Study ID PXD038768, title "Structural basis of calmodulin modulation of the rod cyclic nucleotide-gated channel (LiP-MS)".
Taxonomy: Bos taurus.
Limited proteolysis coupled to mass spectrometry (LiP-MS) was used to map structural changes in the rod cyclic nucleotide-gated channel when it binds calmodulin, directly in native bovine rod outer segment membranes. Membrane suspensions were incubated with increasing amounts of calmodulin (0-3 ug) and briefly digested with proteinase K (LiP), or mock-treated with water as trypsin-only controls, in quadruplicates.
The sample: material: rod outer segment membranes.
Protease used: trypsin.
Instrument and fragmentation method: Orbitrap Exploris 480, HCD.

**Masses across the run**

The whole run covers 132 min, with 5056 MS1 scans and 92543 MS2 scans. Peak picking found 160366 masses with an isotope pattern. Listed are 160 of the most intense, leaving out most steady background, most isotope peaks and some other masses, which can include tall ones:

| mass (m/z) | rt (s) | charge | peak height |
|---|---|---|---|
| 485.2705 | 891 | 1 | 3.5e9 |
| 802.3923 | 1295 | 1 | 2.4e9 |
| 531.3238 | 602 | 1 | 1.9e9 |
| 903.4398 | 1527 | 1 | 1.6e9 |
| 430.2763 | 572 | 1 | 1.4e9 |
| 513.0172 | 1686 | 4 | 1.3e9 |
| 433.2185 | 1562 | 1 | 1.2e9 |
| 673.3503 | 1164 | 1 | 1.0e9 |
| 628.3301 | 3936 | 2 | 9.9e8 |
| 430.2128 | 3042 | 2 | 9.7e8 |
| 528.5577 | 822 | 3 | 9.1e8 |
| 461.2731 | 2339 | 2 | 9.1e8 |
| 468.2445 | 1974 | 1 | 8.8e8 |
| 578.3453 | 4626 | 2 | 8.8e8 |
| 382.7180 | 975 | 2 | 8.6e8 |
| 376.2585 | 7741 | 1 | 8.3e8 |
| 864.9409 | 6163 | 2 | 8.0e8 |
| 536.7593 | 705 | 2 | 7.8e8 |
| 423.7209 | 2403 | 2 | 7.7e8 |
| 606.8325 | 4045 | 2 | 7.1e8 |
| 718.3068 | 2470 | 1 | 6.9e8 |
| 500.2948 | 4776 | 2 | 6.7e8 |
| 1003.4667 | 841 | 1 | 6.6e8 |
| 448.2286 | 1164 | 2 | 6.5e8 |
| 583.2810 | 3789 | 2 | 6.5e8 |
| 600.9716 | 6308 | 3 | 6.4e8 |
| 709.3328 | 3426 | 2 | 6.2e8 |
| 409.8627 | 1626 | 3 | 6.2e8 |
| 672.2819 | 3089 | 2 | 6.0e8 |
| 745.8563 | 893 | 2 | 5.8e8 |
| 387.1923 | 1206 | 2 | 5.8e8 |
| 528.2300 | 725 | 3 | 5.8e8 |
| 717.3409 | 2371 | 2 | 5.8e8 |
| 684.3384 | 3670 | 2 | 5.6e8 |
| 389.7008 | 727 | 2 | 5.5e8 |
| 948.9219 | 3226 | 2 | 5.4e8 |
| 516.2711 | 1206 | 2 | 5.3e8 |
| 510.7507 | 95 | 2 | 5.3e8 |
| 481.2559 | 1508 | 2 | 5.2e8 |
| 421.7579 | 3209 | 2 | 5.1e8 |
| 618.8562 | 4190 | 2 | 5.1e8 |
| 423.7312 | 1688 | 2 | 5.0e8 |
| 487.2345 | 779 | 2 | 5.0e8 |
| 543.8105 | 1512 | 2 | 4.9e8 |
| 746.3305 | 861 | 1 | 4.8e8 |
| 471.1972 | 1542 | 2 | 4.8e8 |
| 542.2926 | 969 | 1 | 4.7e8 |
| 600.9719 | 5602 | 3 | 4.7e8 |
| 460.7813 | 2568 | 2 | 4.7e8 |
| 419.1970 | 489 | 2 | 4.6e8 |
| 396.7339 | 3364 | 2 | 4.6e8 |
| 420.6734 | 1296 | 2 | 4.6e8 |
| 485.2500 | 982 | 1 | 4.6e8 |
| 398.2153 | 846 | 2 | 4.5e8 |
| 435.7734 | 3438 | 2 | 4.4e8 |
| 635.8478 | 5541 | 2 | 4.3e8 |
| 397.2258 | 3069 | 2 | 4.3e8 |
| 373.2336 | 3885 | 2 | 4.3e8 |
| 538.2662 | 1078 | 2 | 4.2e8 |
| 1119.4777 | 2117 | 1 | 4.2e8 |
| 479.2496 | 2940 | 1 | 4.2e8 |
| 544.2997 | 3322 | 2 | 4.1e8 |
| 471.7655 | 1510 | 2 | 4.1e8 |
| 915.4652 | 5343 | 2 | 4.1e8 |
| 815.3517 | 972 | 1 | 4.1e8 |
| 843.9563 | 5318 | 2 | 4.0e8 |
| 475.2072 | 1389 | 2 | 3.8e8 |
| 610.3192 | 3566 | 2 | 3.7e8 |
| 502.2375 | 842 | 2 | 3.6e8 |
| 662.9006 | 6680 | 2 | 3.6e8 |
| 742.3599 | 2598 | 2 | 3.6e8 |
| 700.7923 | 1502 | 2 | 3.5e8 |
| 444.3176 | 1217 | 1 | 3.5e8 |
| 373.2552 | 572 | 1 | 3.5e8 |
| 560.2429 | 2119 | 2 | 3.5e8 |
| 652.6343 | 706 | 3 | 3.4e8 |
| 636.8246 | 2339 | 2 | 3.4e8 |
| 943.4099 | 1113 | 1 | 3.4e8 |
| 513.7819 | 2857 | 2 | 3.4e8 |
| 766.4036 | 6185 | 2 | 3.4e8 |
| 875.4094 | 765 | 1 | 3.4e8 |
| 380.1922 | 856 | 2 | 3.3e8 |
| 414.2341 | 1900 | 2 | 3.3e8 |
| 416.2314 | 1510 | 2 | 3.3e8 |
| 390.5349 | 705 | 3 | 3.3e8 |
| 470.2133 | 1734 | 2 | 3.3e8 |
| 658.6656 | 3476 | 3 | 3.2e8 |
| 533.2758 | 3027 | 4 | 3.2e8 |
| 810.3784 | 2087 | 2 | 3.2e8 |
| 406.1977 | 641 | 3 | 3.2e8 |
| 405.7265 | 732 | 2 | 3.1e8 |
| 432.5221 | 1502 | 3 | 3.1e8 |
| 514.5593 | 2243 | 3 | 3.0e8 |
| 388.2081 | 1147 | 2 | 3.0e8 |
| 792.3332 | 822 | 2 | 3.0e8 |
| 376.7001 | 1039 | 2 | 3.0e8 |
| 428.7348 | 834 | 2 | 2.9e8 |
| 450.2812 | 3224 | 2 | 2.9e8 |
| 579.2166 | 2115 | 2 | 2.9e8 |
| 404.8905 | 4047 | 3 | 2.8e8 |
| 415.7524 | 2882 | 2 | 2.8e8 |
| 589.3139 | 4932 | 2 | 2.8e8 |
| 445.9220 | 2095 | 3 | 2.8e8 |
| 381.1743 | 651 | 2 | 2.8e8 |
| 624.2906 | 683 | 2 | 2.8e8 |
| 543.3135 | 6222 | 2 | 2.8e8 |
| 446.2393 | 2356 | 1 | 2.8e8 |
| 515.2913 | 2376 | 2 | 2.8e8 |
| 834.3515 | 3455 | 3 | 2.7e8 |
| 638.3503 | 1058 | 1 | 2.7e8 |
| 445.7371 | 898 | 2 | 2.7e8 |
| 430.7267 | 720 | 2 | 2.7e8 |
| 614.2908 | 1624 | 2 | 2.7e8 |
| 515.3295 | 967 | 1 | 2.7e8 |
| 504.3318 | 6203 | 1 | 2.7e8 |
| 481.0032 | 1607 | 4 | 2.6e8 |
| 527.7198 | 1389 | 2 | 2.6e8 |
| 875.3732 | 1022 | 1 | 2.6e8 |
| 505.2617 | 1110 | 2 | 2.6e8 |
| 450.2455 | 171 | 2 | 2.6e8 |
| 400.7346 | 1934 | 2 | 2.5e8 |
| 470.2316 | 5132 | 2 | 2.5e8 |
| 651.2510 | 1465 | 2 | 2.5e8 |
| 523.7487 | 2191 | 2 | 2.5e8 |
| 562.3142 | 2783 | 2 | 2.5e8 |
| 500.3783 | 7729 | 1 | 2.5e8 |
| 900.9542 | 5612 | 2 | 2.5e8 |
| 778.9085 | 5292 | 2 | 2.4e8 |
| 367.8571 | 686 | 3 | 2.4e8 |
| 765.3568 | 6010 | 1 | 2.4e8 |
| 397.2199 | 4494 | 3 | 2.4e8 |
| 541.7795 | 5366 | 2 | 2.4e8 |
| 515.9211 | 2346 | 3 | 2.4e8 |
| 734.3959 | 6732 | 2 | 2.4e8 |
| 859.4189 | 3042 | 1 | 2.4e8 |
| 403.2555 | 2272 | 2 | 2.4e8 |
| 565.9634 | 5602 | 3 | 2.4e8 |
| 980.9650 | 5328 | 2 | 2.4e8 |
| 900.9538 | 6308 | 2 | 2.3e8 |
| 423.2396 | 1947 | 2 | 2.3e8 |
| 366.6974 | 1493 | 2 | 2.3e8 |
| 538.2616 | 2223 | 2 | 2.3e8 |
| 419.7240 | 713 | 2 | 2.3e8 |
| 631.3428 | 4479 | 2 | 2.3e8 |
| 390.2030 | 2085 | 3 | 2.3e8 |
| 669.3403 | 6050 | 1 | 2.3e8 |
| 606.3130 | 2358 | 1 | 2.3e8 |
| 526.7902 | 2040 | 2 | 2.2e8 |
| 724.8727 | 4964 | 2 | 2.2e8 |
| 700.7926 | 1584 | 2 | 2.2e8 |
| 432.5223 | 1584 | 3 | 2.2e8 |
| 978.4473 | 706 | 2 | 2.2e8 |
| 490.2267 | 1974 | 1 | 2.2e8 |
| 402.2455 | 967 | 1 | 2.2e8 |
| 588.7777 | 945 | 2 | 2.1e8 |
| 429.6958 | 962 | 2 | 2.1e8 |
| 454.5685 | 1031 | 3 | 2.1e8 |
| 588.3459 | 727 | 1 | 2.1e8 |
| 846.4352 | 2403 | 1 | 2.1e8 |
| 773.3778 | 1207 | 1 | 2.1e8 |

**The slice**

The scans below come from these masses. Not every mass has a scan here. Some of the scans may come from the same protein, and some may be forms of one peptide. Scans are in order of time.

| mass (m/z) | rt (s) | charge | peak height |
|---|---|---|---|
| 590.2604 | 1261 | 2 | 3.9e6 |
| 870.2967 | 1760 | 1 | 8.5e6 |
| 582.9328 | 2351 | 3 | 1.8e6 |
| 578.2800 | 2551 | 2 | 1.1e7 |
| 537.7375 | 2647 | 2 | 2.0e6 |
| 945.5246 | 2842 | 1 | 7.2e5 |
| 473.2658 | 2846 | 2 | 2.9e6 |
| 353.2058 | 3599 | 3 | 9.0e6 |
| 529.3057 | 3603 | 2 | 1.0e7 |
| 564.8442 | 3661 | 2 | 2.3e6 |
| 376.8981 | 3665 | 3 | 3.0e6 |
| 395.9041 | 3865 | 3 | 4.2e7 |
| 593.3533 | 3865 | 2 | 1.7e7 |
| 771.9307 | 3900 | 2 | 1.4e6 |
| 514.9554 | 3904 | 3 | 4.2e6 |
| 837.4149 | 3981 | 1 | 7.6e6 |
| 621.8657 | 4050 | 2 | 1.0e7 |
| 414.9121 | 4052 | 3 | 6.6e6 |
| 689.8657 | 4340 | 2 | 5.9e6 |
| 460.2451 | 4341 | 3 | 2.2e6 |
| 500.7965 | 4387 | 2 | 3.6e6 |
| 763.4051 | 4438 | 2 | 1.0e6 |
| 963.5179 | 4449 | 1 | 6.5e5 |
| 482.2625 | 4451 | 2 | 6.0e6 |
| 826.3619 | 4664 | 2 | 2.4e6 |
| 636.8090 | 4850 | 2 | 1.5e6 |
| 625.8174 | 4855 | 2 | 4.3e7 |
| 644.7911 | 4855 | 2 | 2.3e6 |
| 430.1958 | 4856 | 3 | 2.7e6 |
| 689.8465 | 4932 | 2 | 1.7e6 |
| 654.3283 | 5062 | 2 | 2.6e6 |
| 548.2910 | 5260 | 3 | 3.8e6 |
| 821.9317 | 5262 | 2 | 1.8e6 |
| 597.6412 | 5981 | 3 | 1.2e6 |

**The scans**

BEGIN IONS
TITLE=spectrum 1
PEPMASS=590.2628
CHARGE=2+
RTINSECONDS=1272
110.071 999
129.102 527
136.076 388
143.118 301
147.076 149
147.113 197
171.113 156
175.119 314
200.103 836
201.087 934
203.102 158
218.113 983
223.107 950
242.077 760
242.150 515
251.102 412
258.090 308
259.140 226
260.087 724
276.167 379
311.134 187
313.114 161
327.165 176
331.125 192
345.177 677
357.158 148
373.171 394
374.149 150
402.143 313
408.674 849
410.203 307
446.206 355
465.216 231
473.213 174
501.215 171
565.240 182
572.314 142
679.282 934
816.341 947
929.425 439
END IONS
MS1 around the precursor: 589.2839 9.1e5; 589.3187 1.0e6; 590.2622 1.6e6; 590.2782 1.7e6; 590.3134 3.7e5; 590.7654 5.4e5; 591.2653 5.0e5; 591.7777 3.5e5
Potential peptides:
1. SYLHNC(+57.02)ETR: 99%
Ions assigned: Imm-H = 110.071 | a2 = 223.107 | y6 = 816.341 | y5 = 679.282 | y6++ = 408.674 | y7 = 929.425 | b2 = 251.102 | Imm-Y = 136.076 | y2 = 276.167 | y1 = 175.119 | y7++ = 465.216 | y2-NH3 = 259.140 | y4 = 565.240

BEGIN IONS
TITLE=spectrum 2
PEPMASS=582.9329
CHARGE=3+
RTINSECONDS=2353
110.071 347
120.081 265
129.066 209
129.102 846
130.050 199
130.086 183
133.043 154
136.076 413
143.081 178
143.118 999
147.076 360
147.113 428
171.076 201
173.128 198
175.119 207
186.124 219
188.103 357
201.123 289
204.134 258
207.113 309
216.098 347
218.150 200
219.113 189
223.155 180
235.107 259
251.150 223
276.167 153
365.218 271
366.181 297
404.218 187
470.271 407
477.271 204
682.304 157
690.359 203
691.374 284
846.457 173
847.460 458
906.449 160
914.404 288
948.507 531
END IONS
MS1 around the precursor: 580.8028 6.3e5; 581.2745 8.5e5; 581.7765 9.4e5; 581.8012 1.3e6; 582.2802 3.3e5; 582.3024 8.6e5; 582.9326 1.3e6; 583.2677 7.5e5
Potential peptides: no reliable match

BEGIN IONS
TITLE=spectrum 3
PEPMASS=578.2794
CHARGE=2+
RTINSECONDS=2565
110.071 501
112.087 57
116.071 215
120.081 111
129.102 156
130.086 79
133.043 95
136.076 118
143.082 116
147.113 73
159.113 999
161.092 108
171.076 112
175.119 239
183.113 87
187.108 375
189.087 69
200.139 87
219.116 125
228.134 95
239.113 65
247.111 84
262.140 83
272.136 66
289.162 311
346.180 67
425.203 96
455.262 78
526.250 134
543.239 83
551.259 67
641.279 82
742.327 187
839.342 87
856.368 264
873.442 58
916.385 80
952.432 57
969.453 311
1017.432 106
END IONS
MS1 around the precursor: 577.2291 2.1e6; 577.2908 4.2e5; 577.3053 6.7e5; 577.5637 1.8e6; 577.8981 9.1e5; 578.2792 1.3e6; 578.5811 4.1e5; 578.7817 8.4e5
Potential peptides:
1. SVLNTDTYDK: 99%
Ions assigned: a2 = 159.113 | b2 = 187.108 | y8 = 969.453 | y7 = 856.368 | y6 = 742.327 | y1-H2O = 129.102 | y4 = 526.250 | Imm-Y = 136.076 | y3 = 425.203 | LN internal = 228.134 | y7-NH3 = 839.342 | LN-CO internal = 200.139 | y2 = 262.140 | y5 = 641.279 | y1-NH3 = 130.086 | y1 = 147.113 | y8-NH3 = 952.432

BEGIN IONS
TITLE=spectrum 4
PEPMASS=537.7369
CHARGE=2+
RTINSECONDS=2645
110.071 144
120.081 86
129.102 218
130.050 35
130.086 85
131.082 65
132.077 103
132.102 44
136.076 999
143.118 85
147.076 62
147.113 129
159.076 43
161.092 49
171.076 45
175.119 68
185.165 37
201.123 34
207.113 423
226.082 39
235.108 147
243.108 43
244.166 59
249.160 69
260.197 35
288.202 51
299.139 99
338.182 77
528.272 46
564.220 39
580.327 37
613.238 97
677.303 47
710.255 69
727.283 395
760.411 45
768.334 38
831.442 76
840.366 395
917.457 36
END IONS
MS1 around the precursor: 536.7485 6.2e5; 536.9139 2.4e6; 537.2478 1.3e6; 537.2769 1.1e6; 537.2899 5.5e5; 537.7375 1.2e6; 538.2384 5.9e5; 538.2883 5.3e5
Potential peptides:
1. AYLNC(+57.02)DRY: 98%
Ions assigned: Imm-Y = 136.076 | a2 = 207.113 | y5 = 727.283 | y6 = 840.366 | b2 = 235.108 | y4 = 613.238 | y2 = 338.182 | y5-NH3 = 710.255

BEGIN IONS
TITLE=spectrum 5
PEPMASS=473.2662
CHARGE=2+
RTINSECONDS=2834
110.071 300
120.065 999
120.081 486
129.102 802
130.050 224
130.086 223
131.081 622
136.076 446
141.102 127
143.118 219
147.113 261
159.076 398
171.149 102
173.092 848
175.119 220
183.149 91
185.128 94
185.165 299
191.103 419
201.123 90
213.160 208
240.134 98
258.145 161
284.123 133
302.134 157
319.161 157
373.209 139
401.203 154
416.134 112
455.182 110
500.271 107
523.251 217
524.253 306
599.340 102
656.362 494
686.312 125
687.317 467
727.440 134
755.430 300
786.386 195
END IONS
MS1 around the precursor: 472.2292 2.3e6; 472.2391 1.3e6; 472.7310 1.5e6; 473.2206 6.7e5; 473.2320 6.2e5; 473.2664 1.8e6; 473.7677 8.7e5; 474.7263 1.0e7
Potential peptides:
1. KEEIVGVAT: 99%
Ions assigned: y1 = 120.065 | y2-H2O = 173.092 | b6 = 656.362 | y2 = 191.103 | b7 = 755.430 | b2 = 258.145 | a7 = 727.440 | b4 = 500.271 | b5 = 599.340 | b2-H2O = 240.134

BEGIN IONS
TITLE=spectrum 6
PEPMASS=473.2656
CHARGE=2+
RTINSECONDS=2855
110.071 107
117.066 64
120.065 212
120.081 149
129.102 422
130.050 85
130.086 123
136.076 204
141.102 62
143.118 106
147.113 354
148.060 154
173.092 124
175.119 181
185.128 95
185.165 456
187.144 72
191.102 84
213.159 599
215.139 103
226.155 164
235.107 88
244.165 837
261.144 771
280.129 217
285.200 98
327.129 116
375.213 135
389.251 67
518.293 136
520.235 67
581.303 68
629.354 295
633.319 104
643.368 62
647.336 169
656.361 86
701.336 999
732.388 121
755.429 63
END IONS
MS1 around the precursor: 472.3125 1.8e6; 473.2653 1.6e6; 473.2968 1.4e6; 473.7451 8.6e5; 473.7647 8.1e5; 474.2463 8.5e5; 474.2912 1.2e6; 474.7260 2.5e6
The same precursor as scan 5 and at about the same time. Shared peaks include scan 5's b6, b7, y1 and y2.
Potential peptides:
1. KEEIVGVAT: 70%
Ions assigned: y1 = 120.065 | y2-H2O = 173.092 | b6 = 656.361 | y2 = 191.102 | b7 = 755.429

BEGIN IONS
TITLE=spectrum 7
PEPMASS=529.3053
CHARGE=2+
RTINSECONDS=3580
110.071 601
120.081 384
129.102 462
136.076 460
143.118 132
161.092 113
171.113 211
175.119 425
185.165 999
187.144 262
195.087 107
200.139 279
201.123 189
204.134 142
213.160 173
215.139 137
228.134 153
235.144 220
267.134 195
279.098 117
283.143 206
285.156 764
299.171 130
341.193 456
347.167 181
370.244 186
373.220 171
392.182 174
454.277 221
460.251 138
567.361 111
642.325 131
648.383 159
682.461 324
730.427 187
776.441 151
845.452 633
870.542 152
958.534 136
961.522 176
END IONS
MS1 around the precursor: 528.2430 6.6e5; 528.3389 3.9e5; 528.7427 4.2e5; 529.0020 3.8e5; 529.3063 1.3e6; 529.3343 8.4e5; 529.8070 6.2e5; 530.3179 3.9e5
Potential peptides:
1. VIDYILHGK: 99%
Ions assigned: a2 = 185.165 | y7 = 845.452 | Imm-H = 110.071 | y1-H2O = 129.102 | Imm-Y = 136.076 | y3 = 341.193 | y4 = 454.277 | y6 = 730.427 | IDY internal = 392.182 | b2 = 213.160 | y2 = 204.134 | y8 = 958.534 | y5 = 567.361

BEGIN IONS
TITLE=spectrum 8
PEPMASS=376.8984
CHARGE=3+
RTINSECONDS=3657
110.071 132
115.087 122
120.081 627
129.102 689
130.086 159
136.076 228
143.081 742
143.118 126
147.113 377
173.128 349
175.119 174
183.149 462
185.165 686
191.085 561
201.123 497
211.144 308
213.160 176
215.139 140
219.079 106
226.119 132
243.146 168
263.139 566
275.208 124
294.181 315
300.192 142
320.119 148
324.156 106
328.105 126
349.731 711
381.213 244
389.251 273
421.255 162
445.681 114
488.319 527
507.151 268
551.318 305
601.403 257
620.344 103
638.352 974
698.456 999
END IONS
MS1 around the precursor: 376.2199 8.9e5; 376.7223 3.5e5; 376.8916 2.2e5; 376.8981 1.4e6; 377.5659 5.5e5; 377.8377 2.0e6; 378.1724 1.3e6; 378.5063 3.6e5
Potential peptides:
1. VLSMPIVNKK: 99%
Ions assigned: y6 = 698.456 | y6++ = 349.731 | y1-H2O = 129.102 | a2 = 185.165 | y4 = 488.319 | y1 = 147.113 | y3 = 389.251 | y5 = 601.403 | b2 = 213.160 | y1-NH3 = 130.086 | b3 = 300.192 | y2 = 275.208

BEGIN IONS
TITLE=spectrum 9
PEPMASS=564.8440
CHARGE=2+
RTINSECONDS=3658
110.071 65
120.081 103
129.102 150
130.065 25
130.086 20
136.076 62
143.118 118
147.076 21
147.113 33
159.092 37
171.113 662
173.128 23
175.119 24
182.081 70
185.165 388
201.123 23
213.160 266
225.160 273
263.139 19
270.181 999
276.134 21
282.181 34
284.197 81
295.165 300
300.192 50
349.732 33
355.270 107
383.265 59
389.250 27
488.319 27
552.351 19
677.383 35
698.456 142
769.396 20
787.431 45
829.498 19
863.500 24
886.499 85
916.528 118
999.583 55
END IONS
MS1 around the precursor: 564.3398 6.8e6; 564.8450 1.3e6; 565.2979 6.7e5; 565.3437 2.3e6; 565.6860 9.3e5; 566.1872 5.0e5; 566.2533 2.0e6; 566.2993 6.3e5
Same neutral mass as scan 8, at another charge and at about the same time. Recurring here: that scan's b2, b3, y1, y3, y4, y6 and y6++.
Potential peptides:
1. VLSMPIVNKK: 99%
Ions assigned: a2 = 185.165 | b2 = 213.160 | y1-H2O = 129.102 | y6 = 698.456 | y8 = 916.528 | b3 = 300.192 | b3-H2O = 282.181 | y6++ = 349.732 | y1 = 147.113 | y4 = 488.319 | y3 = 389.250 | y1-NH3 = 130.086 | PIVNK internal = 552.351 | y7 = 829.498

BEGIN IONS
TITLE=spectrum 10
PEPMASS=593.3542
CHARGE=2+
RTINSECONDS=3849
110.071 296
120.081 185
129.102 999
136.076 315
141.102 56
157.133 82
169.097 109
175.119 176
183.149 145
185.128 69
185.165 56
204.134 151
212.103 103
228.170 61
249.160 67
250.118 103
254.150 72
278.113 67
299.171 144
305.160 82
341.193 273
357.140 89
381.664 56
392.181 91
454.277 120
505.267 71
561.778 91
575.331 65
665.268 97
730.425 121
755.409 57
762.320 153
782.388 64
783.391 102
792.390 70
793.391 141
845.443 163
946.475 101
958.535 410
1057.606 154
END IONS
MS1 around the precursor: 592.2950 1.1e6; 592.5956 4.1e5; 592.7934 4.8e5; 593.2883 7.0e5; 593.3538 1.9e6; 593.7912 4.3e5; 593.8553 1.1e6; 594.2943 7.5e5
Relative to scan 7, this peptide measures about 128.10 Da heavier. Recurring here: scan 7's y2, y3, y4, y6, y7 and y8.
Potential peptides:
1. KVIDYILHGK: 99%
Ions assigned: y1-H2O = 129.102 | y8 = 958.535 | Imm-Y = 136.076 | Imm-H = 110.071 | y3 = 341.193 | y7 = 845.443 | y9 = 1057.606 | y2 = 204.134 | y6 = 730.425 | y4 = 454.277 | IDY internal = 392.181 | IDYI internal = 505.267 | b2 = 228.170

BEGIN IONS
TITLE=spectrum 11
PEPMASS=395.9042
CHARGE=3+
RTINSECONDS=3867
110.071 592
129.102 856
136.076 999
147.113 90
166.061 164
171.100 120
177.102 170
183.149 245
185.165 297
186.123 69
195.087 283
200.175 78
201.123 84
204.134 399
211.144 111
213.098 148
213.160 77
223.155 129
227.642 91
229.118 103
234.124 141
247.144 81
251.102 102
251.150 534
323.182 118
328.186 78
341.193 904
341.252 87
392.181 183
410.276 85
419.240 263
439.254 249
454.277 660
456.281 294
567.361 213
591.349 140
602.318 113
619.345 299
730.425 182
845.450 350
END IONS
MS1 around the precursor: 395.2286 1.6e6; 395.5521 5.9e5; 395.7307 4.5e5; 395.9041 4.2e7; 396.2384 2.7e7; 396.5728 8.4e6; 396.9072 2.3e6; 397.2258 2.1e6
The same neutral mass as scan 10, at another charge and at about the same time. The peaks in common include that scan's y2, y3, y4, y6 and y7.
Potential peptides:
1. KVIDYILHGK: 99%
Ions assigned: Imm-Y = 136.076 | y3 = 341.193 | y1-H2O = 129.102 | y4 = 454.277 | Imm-H = 110.071 | LH internal = 251.150 | y2 = 204.134 | y7 = 845.450 | b5 = 619.345 | VI-CO internal = 185.165 | b4 = 456.281 | HG internal = 195.087 | b4-NH3 = 439.254 | y5 = 567.361 | IDY internal = 392.181 | y6 = 730.425 | a5 = 591.349 | LH-CO internal = 223.155 | y3++ = 171.100 | y3-H2O = 323.182 | b5-NH3 = 602.318 | b2-NH3 = 211.144 | ID internal = 229.118 | y4++ = 227.642 | y1 = 147.113 | b3 = 341.252 | ID-CO internal = 201.123 | VID internal = 328.186 | a2 = 200.175 | VI internal = 213.160 | y2-H2O = 186.123

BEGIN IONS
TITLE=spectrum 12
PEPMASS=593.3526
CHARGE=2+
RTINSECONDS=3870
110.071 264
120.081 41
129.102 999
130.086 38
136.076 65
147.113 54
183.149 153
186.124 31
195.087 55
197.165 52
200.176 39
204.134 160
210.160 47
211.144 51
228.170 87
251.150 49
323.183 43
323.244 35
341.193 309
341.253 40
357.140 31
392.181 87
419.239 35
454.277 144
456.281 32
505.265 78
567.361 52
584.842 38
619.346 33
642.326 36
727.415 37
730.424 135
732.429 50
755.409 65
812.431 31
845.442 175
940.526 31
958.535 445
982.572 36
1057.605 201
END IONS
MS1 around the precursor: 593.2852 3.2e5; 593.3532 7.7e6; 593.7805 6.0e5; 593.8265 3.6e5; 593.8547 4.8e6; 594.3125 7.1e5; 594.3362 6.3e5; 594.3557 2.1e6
The same neutral mass as scan 11, in a different charge state and at about the same time. Shared peaks include that scan's b4, b5, y1, y2, y3, y4, y5 and y6.
Potential peptides:
1. KVIDYILHGK: 99%
Ions assigned: y1-H2O = 129.102 | y8 = 958.535 | y3 = 341.193 | Imm-H = 110.071 | y9 = 1057.605 | y2 = 204.134 | y4 = 454.277 | y6 = 730.424 | IDY internal = 392.181 | b2 = 228.170 | IDYI internal = 505.265 | Imm-Y = 136.076 | HG internal = 195.087 | y1 = 147.113 | y5 = 567.361 | b2-NH3 = 211.144 | b6 = 732.429 | LH internal = 251.150 | b2-H2O = 210.160 | y3-H2O = 323.183 | b3 = 341.253 | a2 = 200.176 | prec-NH3++ = 584.842 | y1-NH3 = 130.086 | b8 = 982.572 | b3-H2O = 323.244 | b5 = 619.346 | b4 = 456.281 | y2-H2O = 186.124 | y8-H2O = 940.526

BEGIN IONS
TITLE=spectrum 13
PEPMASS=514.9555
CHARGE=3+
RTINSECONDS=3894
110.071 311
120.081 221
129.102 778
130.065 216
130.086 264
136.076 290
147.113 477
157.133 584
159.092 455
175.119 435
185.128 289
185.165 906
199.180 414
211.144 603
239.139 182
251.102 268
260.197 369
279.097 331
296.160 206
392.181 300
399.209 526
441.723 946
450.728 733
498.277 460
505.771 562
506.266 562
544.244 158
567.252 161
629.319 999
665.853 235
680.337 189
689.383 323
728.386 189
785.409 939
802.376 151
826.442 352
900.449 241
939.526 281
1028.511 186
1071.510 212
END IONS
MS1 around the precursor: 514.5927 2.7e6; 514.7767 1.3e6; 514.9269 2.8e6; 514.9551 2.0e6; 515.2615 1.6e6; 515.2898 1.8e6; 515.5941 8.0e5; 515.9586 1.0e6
Compared with scan 7, this peptide measures about 485.25 Da heavier. Shifted by that mass: scan 7's y2 to 689.383 (y6 here), y3 to 826.442 (y7 here), y4 to 939.526 (y8 here).
Potential peptides:
1. VIDYILHGKEDIK: 99%
Ions assigned: a2 = 185.165 | y1-H2O = 129.102 | y1 = 147.113 | y2 = 260.197 | y7 = 826.442 | y6 = 689.383 | Imm-H = 110.071 | IDY internal = 392.181 | Imm-Y = 136.076 | y8 = 939.526 | y1-NH3 = 130.086 | y11++ = 665.853
Probably mixed in: LAQSNGWGVMVSHR (3+, m/z 514.59): y1 = 175.119 | b2 = 185.128 | y3 = 399.209 | y4 = 498.277 | y5 = 629.319 | y6 = 728.386 | y7 = 785.409 | y9 = 1028.511

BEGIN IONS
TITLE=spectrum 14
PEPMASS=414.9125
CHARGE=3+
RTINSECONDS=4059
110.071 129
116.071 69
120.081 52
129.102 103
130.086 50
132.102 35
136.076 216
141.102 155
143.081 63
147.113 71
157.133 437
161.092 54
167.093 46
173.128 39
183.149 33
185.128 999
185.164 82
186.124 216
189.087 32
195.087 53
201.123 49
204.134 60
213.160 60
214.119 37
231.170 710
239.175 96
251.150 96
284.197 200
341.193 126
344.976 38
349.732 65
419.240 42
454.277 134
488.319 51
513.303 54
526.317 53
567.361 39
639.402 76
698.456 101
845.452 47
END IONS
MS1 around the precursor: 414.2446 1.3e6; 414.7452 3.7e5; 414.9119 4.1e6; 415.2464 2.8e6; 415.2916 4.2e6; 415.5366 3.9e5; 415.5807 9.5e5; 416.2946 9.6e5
Against scan 9, the neutral mass is about 114.04 Da heavier. Recurring here: scan 9's y1, y4, y6 and y6++.
Potential peptides:
1. NVLSMPIVNKK: 90%
Ions assigned: a2 = 186.124 | y1-H2O = 129.102 | y6 = 698.456 | y1 = 147.113 | y6++ = 349.732 | y4 = 488.319 | y1-NH3 = 130.086 | b2 = 214.119

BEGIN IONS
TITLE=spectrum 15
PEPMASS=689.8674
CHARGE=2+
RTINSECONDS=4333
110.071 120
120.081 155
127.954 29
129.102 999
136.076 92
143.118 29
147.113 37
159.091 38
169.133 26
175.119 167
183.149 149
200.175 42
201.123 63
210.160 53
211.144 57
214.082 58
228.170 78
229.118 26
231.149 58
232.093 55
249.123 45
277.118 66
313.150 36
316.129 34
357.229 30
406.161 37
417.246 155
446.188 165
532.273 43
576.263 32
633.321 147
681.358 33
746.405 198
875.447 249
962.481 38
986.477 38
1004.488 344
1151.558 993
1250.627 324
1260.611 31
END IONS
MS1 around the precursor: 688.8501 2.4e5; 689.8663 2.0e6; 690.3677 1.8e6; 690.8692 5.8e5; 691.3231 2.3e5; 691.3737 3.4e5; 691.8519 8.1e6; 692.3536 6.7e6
Potential peptides:
1. KVFEELTDIER: 99%
Ions assigned: y9 = 1151.558 | y8 = 1004.488 | y10 = 1250.627 | y7 = 875.447 | b6 = 746.405 | y1 = 175.119 | Imm-F = 120.081 | y3 = 417.246 | b5 = 633.321 | b2 = 228.170 | FE internal = 277.118 | DI-CO internal = 201.123 | b2-NH3 = 211.144 | b2-H2O = 210.160 | FE-CO internal = 249.123 | y4 = 532.273 | a2 = 200.175 | y8-H2O = 986.477 | b8 = 962.481 | FEE internal = 406.161 | b3-H2O = 357.229 | DI internal = 229.118

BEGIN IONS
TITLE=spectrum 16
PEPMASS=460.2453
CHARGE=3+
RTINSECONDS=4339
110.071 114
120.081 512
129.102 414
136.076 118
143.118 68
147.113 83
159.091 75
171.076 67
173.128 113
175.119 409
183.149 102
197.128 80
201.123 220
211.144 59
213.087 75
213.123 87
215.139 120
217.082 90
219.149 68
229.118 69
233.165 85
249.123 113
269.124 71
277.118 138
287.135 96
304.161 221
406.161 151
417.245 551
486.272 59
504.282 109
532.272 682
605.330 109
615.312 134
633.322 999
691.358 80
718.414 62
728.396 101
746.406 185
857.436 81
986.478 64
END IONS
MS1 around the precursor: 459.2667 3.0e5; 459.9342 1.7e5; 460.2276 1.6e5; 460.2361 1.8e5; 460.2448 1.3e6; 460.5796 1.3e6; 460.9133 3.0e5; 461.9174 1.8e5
Same neutral mass as scan 15, at another charge and at about the same time. The peaks in common include scan 15's b5, b6, y1, y3 and y4.
Potential peptides:
1. KVFEELTDIER: 99%
Ions assigned: b5 = 633.322 | y4 = 532.272 | y3 = 417.245 | Imm-F = 120.081 | y1 = 175.119 | y2 = 304.161 | DI-CO internal = 201.123 | b6 = 746.406 | FEE internal = 406.161 | FE internal = 277.118 | b5-H2O = 615.312 | LT internal = 215.139 | FE-CO internal = 249.123 | a5 = 605.330 | b4 = 504.282 | b6-H2O = 728.396 | y2-NH3 = 287.135 | TD internal = 217.082 | y7-H2O = 857.436 | LT-H2O internal = 197.128 | DI internal = 229.118 | y8-H2O = 986.478 | a6 = 718.414 | b2-NH3 = 211.144 | b4-H2O = 486.272

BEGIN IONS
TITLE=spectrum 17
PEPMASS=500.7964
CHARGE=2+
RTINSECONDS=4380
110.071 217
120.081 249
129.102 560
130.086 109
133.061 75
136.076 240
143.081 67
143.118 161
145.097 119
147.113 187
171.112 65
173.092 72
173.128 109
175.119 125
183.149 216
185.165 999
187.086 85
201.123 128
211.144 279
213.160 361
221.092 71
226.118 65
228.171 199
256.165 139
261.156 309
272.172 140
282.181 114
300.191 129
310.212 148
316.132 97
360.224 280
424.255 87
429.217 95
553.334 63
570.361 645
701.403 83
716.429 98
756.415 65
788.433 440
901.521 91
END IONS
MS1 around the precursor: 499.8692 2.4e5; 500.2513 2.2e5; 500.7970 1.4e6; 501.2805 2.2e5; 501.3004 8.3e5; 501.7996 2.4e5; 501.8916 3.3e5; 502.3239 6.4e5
Against scan 8, this peptide measures about 128.10 Da lighter. Recurring here: scan 8's b2, b3 and y1. Shifted by that mass: scan 8's y3 to 261.156 (y2 here), y4 to 360.224 (y3 here), y6 to 570.361 (y5 here).
Potential peptides:
1. VLSMPIVNK: 99%
Ions assigned: a2 = 185.165 | y5 = 570.361 | y1-H2O = 129.102 | y7 = 788.433 | b2 = 213.160 | y2 = 261.156 | y3 = 360.224 | PI internal = 211.144 | PI-CO internal = 183.149 | y1 = 147.113 | PIV internal = 310.212 | b3 = 300.191 | LS internal = 201.123 | b3-H2O = 282.181 | LS-CO internal = 173.128 | y1-NH3 = 130.086 | SMP internal = 316.132 | LSMP internal = 429.217 | y8 = 901.521 | PIVN internal = 424.255 | y6 = 701.403 | y5-NH3 = 553.334

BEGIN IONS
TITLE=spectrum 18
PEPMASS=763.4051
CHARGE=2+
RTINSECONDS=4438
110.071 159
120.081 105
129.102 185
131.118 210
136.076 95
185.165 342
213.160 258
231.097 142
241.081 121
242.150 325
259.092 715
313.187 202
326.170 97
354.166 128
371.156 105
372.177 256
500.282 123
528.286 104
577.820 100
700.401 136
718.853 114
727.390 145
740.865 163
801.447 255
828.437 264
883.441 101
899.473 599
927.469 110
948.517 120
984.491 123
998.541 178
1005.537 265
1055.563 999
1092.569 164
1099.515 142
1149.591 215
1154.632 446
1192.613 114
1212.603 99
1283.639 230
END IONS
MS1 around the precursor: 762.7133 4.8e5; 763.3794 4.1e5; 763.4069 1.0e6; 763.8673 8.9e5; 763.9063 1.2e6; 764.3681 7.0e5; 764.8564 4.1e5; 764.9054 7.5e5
Potential peptides:
1. EEIVGVATFYNRK: 99%
Ions assigned: y9 = 1055.563 | b2 = 259.092 | y7 = 899.473 | y10 = 1154.632 | IV-CO internal = 185.165 | y6 = 828.437 | IV internal = 213.160 | b3 = 372.177 | y1-H2O = 129.102 | y8 = 998.541 | y5 = 727.390 | a2 = 231.097 | b3-H2O = 354.166 | b2-H2O = 241.081 | Imm-F = 120.081 | y9++ = 528.286 | y10++ = 577.820 | Imm-Y = 136.076
Probably mixed in: LQALDTGWNELHK (2+, m/z 762.89): b2 = 242.150 | b3 = 313.187 | y7 = 883.441 | y8 = 984.491 | y9 = 1099.515 | y10 = 1212.603 | y11 = 1283.639

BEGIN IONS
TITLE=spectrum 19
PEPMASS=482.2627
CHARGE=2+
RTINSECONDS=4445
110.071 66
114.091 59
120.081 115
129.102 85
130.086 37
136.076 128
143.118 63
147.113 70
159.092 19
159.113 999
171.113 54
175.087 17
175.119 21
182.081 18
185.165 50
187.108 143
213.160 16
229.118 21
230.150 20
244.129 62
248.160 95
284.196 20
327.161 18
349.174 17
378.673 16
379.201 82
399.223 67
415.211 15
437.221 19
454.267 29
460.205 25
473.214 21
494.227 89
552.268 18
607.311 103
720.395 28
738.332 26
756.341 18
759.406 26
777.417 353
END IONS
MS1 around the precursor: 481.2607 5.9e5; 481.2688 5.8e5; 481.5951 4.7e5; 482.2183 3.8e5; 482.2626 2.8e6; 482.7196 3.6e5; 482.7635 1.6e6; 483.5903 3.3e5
Potential peptides:
1. SVGLLDMTK: 99%
Ions assigned: a2 = 159.113 | y7 = 777.417 | b2 = 187.108 | y5 = 607.311 | y2 = 248.160 | y4 = 494.227 | y1-H2O = 129.102 | y3 = 379.201 | y1 = 147.113 | GLLD internal = 399.223 | GL-CO internal = 143.118 | b3 = 244.129 | GL internal = 171.113 | y1-NH3 = 130.086 | y6 = 720.395 | y7-H2O = 759.406 | LD internal = 229.118 | GLL internal = 284.196 | y2-H2O = 230.150

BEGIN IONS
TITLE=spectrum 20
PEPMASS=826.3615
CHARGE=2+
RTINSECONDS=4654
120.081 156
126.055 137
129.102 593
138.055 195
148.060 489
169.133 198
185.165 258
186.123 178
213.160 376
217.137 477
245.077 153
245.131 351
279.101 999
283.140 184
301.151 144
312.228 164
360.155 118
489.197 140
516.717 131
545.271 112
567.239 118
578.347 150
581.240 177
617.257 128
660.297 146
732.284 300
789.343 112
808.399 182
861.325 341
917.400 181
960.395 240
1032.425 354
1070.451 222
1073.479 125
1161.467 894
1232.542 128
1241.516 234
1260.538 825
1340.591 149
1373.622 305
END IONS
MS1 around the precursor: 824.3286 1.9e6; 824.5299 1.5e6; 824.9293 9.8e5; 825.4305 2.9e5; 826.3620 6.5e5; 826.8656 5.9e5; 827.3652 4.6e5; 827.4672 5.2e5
Potential peptides:
1. DGKPFDEQDEVLME: 99%
Ions assigned: y2 = 279.101 | b10 = 1161.467 | b11 = 1260.538 | y1 = 148.060 | LM-CO internal = 217.137 | VL internal = 213.160 | b9 = 1032.425 | LM internal = 245.131 | b12 = 1373.622 | PFDEQD internal = 732.284 | VL-CO internal = 185.165 | b3-H2O = 283.140 | b8 = 917.400 | GK internal = 186.123 | b10++ = 581.240 | Imm-F = 120.081 | DE internal = 245.077 | b6 = 660.297 | b3 = 301.151 | PFDE internal = 489.197 | b9++ = 516.717 | PFDEQ internal = 617.257 | a11 = 1232.542 | PFD internal = 360.155 | b5 = 545.271 | b7 = 789.343

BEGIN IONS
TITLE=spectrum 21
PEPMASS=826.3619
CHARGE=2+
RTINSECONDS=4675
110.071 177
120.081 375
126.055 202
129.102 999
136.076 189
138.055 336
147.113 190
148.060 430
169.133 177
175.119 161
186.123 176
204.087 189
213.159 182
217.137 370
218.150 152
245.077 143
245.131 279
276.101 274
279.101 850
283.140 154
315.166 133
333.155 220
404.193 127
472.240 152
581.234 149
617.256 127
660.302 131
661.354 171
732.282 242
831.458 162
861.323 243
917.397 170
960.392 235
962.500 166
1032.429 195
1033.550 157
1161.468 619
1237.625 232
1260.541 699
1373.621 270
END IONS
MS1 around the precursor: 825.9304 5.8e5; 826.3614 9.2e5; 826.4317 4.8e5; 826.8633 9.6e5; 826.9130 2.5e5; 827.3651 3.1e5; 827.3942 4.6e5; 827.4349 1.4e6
Same precursor as scan 20 and at about the same time. The peaks in common include scan 20's b8, b9, b10, b10++, b11, b12, y1 and y2.
Potential peptides:
1. DGKPFDEQDEVLME: 99%
Ions assigned: y2 = 279.101 | b11 = 1260.541 | b10 = 1161.468 | y1 = 148.060 | Imm-F = 120.081 | b12 = 1373.621 | PFDEQD internal = 732.282 | b9 = 1032.429 | b8 = 917.397 | b3-H2O = 283.140 | b10++ = 581.234 | b6 = 660.302 | PFDEQ internal = 617.256

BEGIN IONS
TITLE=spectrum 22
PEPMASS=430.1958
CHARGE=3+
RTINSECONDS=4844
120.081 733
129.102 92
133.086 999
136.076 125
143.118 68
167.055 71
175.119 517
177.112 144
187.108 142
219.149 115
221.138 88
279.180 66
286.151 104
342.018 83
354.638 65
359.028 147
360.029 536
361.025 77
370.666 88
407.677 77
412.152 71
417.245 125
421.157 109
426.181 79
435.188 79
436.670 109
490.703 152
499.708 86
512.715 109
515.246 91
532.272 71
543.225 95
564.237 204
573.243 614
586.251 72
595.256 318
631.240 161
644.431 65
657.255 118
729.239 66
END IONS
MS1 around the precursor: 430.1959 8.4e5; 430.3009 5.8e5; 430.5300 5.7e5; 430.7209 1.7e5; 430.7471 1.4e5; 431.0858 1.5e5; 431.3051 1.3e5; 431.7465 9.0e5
Potential peptides:
1. VFEELTDIER + a calcium ion in place of two protons (+37.947 Da) (site open): 40%
Ions assigned: Imm-F = 120.081 | y1 = 175.119 | y9++ = 595.256 | y3 = 417.245 | a2 = 219.149 | y8-H2O++ = 512.715 | y2-H2O = 286.151 | y4-NH3 = 515.246 | y9-H2O++ = 586.251 | y4 = 532.272

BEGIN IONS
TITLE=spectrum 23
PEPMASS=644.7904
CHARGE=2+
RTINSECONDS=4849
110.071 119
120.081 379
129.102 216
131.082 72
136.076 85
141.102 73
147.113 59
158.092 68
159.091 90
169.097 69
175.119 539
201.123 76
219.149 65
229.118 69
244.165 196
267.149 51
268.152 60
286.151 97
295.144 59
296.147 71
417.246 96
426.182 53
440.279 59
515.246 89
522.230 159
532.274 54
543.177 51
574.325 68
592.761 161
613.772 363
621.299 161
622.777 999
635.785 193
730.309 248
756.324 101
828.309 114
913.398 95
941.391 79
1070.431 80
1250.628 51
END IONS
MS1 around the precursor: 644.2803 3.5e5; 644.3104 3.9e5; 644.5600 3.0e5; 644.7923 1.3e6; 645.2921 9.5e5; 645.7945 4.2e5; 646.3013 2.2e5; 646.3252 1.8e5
Against scan 16, this peptide measures about 90.15 Da lighter. Shared peaks include that scan's y1, y3 and y4. Shifted by that mass: that scan's b5 to 543.177 (b4 here).
Potential peptides:
1. VFEELTDIER with a calcium ion in place of two protons (+37.947 Da); the site is not settled: 90%
Ions assigned: y1 = 175.119 | Imm-F = 120.081 | prec-H2O++ = 635.785 | y2-H2O = 286.151 | y3 = 417.246 | y7 = 913.398 | y4-NH3 = 515.246 | y1-NH3 = 158.092 | a2 = 219.149 | y4 = 532.274 | b4 = 543.177

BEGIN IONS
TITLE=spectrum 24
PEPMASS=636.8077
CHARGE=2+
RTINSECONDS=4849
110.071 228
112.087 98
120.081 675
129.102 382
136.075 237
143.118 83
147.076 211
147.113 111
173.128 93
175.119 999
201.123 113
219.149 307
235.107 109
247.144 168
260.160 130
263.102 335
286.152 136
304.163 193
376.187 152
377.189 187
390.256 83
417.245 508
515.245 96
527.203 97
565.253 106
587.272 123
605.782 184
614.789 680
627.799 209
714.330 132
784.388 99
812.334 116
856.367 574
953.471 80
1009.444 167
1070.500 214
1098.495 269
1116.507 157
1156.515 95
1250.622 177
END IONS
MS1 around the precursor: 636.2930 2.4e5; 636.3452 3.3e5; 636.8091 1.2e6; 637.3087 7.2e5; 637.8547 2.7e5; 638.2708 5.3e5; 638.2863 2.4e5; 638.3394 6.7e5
Relative to scan 16, the neutral mass is about 106.11 Da lighter. Recurring here: scan 16's y1, y2 and y3.
Potential peptides:
1. VFEELTDIER plus a sodium ion in place of a proton (+21.982 Da), site not determined: 90%
Ions assigned: y1 = 175.119 | Imm-F = 120.081 | b7 = 856.367 | y3 = 417.245 | a2 = 219.149 | b9 = 1098.495 | a9 = 1070.500 | prec-H2O++ = 627.799 | y2 = 304.163 | b2 = 247.144 | y8-NH3 = 1009.444 | b3 = 376.187 | y2-H2O = 286.152 | y9++ = 587.272 | Imm-R-NH3 = 112.087 | y4-NH3 = 515.245 | y9-NH3 = 1156.515

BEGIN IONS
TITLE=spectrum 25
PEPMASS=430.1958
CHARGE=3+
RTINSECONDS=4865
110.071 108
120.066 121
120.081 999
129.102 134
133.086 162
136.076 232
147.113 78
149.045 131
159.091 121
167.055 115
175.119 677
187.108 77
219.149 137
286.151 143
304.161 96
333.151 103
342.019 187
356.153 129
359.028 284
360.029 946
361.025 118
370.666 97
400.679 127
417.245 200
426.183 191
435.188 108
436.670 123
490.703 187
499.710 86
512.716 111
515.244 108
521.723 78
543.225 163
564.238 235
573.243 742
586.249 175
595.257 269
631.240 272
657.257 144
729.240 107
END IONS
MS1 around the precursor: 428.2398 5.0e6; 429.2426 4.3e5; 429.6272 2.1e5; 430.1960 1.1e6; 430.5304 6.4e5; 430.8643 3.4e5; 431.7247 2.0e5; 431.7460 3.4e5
Relative to scan 24, this peptide measures about 15.96 Da heavier. Shared peaks include that scan's y1, y2 and y3. Shifted by that mass, divided by the ion's charge: scan 24's y9++ to 595.257.
Potential peptides:
1. VFEELTDIER with a calcium ion in place of two protons (+37.947 Da); the site is not settled: 90%
Ions assigned: Imm-F = 120.081 | y1 = 175.119 | y9++ = 595.257 | y3 = 417.245 | y9-H2O++ = 586.249 | y2-H2O = 286.151 | a2 = 219.149 | y8-H2O++ = 512.716 | y4-NH3 = 515.244 | y2 = 304.161 | y8++ = 521.723

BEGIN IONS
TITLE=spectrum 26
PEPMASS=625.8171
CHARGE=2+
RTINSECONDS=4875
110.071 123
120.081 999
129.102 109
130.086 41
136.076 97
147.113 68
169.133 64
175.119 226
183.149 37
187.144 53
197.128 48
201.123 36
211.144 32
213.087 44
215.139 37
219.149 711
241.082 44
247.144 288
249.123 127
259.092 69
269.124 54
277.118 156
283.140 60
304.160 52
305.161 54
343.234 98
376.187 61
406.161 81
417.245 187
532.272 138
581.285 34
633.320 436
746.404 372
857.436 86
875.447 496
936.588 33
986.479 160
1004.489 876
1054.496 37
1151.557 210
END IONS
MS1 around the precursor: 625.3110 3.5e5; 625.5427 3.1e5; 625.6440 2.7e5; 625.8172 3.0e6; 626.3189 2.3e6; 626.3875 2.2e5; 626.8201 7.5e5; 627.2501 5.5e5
Relative to scan 24, the neutral mass is about 21.98 Da lighter. Recurring here: scan 24's b2, b3, y1, y2 and y3.
Potential peptides:
1. VFEELTDIER: 99%
Ions assigned: Imm-F = 120.081 | y8 = 1004.489 | a2 = 219.149 | y7 = 875.447 | y5 = 633.320 | y6 = 746.404 | b2 = 247.144 | y1 = 175.119 | y9 = 1151.557 | y3 = 417.245 | y8-H2O = 986.479 | FE internal = 277.118 | y4 = 532.272 | FE-CO internal = 249.123 | y7-H2O = 857.436 | FEE internal = 406.161 | EE internal = 259.092 | b3 = 376.187 | LT-CO internal = 187.144 | y2 = 304.160 | LT-H2O internal = 197.128 | EE-H2O internal = 241.082 | LT internal = 215.139

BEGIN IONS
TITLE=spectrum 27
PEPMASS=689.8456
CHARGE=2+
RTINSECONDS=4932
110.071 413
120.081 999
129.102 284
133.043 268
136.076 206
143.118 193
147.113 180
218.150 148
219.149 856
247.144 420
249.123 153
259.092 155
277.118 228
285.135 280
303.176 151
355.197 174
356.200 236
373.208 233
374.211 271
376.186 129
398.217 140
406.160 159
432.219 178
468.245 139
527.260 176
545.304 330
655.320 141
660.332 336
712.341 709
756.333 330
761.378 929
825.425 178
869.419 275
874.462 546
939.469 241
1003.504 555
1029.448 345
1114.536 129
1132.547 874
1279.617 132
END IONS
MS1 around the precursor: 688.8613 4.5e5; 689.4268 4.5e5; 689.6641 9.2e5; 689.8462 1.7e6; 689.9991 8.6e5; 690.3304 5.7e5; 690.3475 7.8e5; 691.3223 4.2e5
Against scan 26, the neutral mass is about 128.06 Da heavier. Shared peaks include that scan's b2 and b3. Shifted by that mass: scan 26's y1 to 303.176 (y2 here), y2 to 432.219 (y3 here), y3 to 545.304 (y4 here), y4 to 660.332 (y5 here), y5 to 761.378 (y6 here).
Potential peptides:
1. VFEELTDIERQ: 99%
Ions assigned: Imm-F = 120.081 | y6 = 761.378 | y9 = 1132.547 | a2 = 219.149 | y8 = 1003.504 | y7 = 874.462 | b2 = 247.144 | y5 = 660.332 | y4 = 545.304 | FE internal = 277.118 | y3 = 432.219 | FEE internal = 406.160 | EE internal = 259.092 | FE-CO internal = 249.123 | y2 = 303.176 | y10 = 1279.617 | b3 = 376.186 | y9-H2O = 1114.536

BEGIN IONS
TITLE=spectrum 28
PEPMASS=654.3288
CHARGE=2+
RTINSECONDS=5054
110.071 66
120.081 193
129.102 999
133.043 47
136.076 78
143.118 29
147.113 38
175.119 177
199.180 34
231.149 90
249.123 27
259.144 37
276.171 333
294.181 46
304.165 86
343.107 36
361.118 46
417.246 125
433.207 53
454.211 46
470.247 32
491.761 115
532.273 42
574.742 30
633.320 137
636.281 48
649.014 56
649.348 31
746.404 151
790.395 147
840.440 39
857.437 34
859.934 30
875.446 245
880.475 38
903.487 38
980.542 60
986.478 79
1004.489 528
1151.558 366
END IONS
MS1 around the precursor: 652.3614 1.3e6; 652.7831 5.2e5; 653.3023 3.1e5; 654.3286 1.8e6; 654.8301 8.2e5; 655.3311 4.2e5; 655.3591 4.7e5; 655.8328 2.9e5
Against scan 26, this peptide measures about 57.02 Da heavier. The peaks in common include that scan's y1, y3, y4, y5, y6, y7 and y9. Moved by the same mass: that scan's b2 to 304.165, b3 to 433.207.
Potential peptides:
1. (+57.02)-VFEELTDIER: 85%
Ions assigned: a1 = 129.102 | b8 = 1004.489 | y9 = 1151.558 | a2 = 276.171 | y7 = 875.446 | Imm-F = 120.081 | y1 = 175.119 | y6 = 746.404 | y5 = 633.320 | y3 = 417.246 | b2 = 304.165 | b8-H2O = 986.478 | b3 = 433.207 | y4 = 532.273 | y7-H2O = 857.437

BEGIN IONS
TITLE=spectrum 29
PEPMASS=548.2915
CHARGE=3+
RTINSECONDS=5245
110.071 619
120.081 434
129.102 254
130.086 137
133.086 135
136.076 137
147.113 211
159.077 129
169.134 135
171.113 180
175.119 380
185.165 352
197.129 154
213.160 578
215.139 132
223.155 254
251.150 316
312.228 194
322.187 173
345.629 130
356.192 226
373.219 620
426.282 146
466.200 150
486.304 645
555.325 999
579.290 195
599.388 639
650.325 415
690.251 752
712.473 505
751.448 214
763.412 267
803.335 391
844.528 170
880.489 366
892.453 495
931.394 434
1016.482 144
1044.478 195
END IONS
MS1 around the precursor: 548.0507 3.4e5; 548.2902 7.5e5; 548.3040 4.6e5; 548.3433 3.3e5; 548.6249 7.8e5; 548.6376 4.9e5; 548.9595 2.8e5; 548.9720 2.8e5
Potential peptides:
1. C(+57.02)DREEIQLILPTR: 99%
Ions assigned: b5 = 690.251 | y4 = 486.304 | y5 = 599.388 | y3 = 373.219 | y6 = 712.473 | b7 = 931.394 | b6 = 803.335 | y1 = 175.119 | y3-NH3 = 356.192 | b9++ = 579.290 | b8 = 1044.478 | b7++ = 466.200 | a8 = 1016.482 | b5++ = 345.629
Probably mixed in: RVVAEPVELAQEFR (3+, m/z 548.30): y2 = 322.187 | b4 = 426.282 | b5 = 555.325 | y5 = 650.325 | b7 = 751.448 | y6 = 763.412 | b8 = 880.489 | y7 = 892.453

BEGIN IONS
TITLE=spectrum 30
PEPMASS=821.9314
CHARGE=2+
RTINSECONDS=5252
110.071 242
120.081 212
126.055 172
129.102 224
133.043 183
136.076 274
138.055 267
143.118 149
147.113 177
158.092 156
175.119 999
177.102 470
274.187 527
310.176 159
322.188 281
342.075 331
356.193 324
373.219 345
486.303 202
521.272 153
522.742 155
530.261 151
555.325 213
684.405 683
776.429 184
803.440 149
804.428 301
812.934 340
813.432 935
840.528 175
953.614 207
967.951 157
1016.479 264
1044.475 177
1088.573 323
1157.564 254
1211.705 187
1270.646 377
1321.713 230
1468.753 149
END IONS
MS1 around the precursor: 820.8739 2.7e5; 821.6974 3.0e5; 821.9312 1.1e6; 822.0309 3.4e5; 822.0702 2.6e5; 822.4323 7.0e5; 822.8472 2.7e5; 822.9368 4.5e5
The same neutral mass as scan 29, at another charge and at about the same time. Recurring here: scan 29's b8, y1, y3 and y4.
Potential peptides:
1. C(+57.02)DREEIQLILPTR: 99%
Ions assigned: y1 = 175.119 | y11++ = 684.405 | b10 = 1270.646 | y3 = 373.219 | prec-H2O++ = 812.934 | y3-NH3 = 356.193 | a8 = 1016.479 | b9 = 1157.564 | y8 = 953.614 | y4 = 486.303 | y10 = 1211.705 | a1 = 133.043 | b8 = 1044.475 | y7 = 840.528 | y1-NH3 = 158.092 | b8++ = 522.742 | b12 = 1468.753

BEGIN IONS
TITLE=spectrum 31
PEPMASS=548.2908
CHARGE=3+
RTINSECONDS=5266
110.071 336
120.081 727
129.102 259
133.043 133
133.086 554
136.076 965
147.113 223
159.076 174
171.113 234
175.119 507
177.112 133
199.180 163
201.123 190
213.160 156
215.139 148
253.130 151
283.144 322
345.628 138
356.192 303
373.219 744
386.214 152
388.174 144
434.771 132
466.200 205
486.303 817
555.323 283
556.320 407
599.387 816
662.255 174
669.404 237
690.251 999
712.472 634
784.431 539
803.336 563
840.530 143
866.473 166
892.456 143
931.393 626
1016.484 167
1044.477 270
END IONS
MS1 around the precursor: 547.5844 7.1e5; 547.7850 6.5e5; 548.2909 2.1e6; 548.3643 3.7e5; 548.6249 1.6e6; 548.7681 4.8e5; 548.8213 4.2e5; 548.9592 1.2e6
The same precursor as scan 29 and at about the same time. The peaks in common include scan 29's b7, b7++, b8, y1, y3, y4, y5 and y6.
Potential peptides:
1. C(+57.02)DREEIQLILPTR: 99%
Ions assigned: b5 = 690.251 | y4 = 486.303 | y5 = 599.387 | y3 = 373.219 | y6 = 712.472 | b7 = 931.393 | b6 = 803.336 | y1 = 175.119 | y3-NH3 = 356.192 | b8 = 1044.477 | b7++ = 466.200 | a5 = 662.255 | a8 = 1016.484 | y7 = 840.530 | b5++ = 345.628 | a1 = 133.043

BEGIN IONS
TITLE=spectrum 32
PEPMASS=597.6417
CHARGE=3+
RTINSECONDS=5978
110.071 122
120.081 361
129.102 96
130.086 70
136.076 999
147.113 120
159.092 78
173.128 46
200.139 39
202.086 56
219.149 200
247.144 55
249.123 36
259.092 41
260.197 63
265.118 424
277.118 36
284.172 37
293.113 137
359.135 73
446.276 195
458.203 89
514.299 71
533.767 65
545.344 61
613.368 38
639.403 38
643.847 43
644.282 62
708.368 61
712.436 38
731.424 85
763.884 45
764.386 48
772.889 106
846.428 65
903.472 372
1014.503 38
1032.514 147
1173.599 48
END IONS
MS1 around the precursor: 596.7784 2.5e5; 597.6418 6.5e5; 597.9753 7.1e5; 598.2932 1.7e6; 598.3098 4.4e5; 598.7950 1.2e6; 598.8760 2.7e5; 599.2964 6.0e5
Potential peptides:
1. VFEELTDIERQFHK: 99%
Ions assigned: Imm-F = 120.081 | a2 = 219.149 | Imm-H = 110.071 | y1 = 147.113 | y12++ = 772.889 | y1-H2O = 129.102 | y1-NH3 = 130.086 | y13++ = 846.428 | y11++ = 708.368 | b2 = 247.144 | y9 = 1173.599 | y12-H2O++ iso1 = 764.386 | y12-H2O++ = 763.884 | y10++ = 643.847 | y2 = 284.172

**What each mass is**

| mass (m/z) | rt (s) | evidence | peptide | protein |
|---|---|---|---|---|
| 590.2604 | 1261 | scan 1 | SYLHNC(+57.02)ETR | PDE6B (or a close relative) |
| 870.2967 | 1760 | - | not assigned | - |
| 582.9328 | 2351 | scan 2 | not assigned | - |
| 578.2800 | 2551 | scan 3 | SVLNTDTYDK | PDE6B |
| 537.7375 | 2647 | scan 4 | AYLNC(+57.02)DRY | PDE6B |
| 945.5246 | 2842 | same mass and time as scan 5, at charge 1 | KEEIVGVAT | PDE6B (or a close relative) |
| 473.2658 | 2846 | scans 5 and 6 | KEEIVGVAT | PDE6B (or a close relative) |
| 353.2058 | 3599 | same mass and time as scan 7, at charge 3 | VIDYILHGK | PDE6B (or a close relative) |
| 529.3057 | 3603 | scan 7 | VIDYILHGK | PDE6B (or a close relative) |
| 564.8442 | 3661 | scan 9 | VLSMPIVNKK | PDE6B (or a close relative) |
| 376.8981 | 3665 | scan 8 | VLSMPIVNKK | PDE6B (or a close relative) |
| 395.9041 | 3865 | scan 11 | KVIDYILHGK | PDE6B (or a close relative) |
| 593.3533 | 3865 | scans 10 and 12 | KVIDYILHGK | PDE6B (or a close relative) |
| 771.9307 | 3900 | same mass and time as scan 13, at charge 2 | VIDYILHGKEDIK | PDE6B (or a close relative) |
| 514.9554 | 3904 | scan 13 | VIDYILHGKEDIK | PDE6B (or a close relative) |
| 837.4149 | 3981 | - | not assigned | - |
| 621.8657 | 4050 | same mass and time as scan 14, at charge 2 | NVLSMPIVNKK | PDE6B (or a close relative) |
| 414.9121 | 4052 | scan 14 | NVLSMPIVNKK | PDE6B (or a close relative) |
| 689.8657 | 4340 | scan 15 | KVFEELTDIER | PDE6B (or a close relative) |
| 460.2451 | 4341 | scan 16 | KVFEELTDIER | PDE6B (or a close relative) |
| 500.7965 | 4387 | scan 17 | VLSMPIVNK | PDE6B (or a close relative) |
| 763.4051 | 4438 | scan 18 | EEIVGVATFYNRK | PDE6B (or a close relative) |
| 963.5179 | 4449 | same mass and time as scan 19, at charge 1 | SVGLLDMTK | PDE6B (or a close relative) |
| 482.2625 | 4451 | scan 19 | SVGLLDMTK | PDE6B (or a close relative) |
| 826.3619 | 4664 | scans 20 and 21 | DGKPFDEQDEVLME | PDE6B |
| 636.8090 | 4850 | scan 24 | VFEELTDIER with a sodium ion in place of a proton (+21.982 Da) (unlocalised) | PDE6B (or a close relative) |
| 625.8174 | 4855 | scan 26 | VFEELTDIER | PDE6B (or a close relative) |
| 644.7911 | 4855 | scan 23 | VFEELTDIER + a calcium ion in place of two protons (+37.947 Da) (site open) | PDE6B (or a close relative) |
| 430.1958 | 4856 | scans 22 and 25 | VFEELTDIER, carrying a calcium ion in place of two protons (+37.947 Da) at an undetermined site | PDE6B (or a close relative) |
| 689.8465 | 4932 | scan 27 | VFEELTDIERQ | PDE6B (or a close relative) |
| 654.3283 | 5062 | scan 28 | (+57.02)-VFEELTDIER | PDE6B (or a close relative) |
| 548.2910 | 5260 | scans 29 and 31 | C(+57.02)DREEIQLILPTR | PDE6B |
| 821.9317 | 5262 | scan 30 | C(+57.02)DREEIQLILPTR | PDE6B |
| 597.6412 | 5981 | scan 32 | VFEELTDIERQFHK | PDE6B (or a close relative) |

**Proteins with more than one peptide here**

- Scans 1, 3, 4, 5, 7, 8, 9, 10, 11, 12, 13, 14, 15, 16, 17, 18, 19, 20, 21, 23, 24, 25, 26, 27, 28, 29, 30, 31 and 32: 18 peptides of Rod cGMP-specific 3',5'-cyclic phosphodiesterase subunit beta (PDE6B, P23439). These scans cover residues 226-234, 245-259, 266-282, 315-328, 382-419, 428-437 and 458-470 of its 853 residues. 14 of the peptides could also come from a close relative. Scans 6 and 22 may belong here too.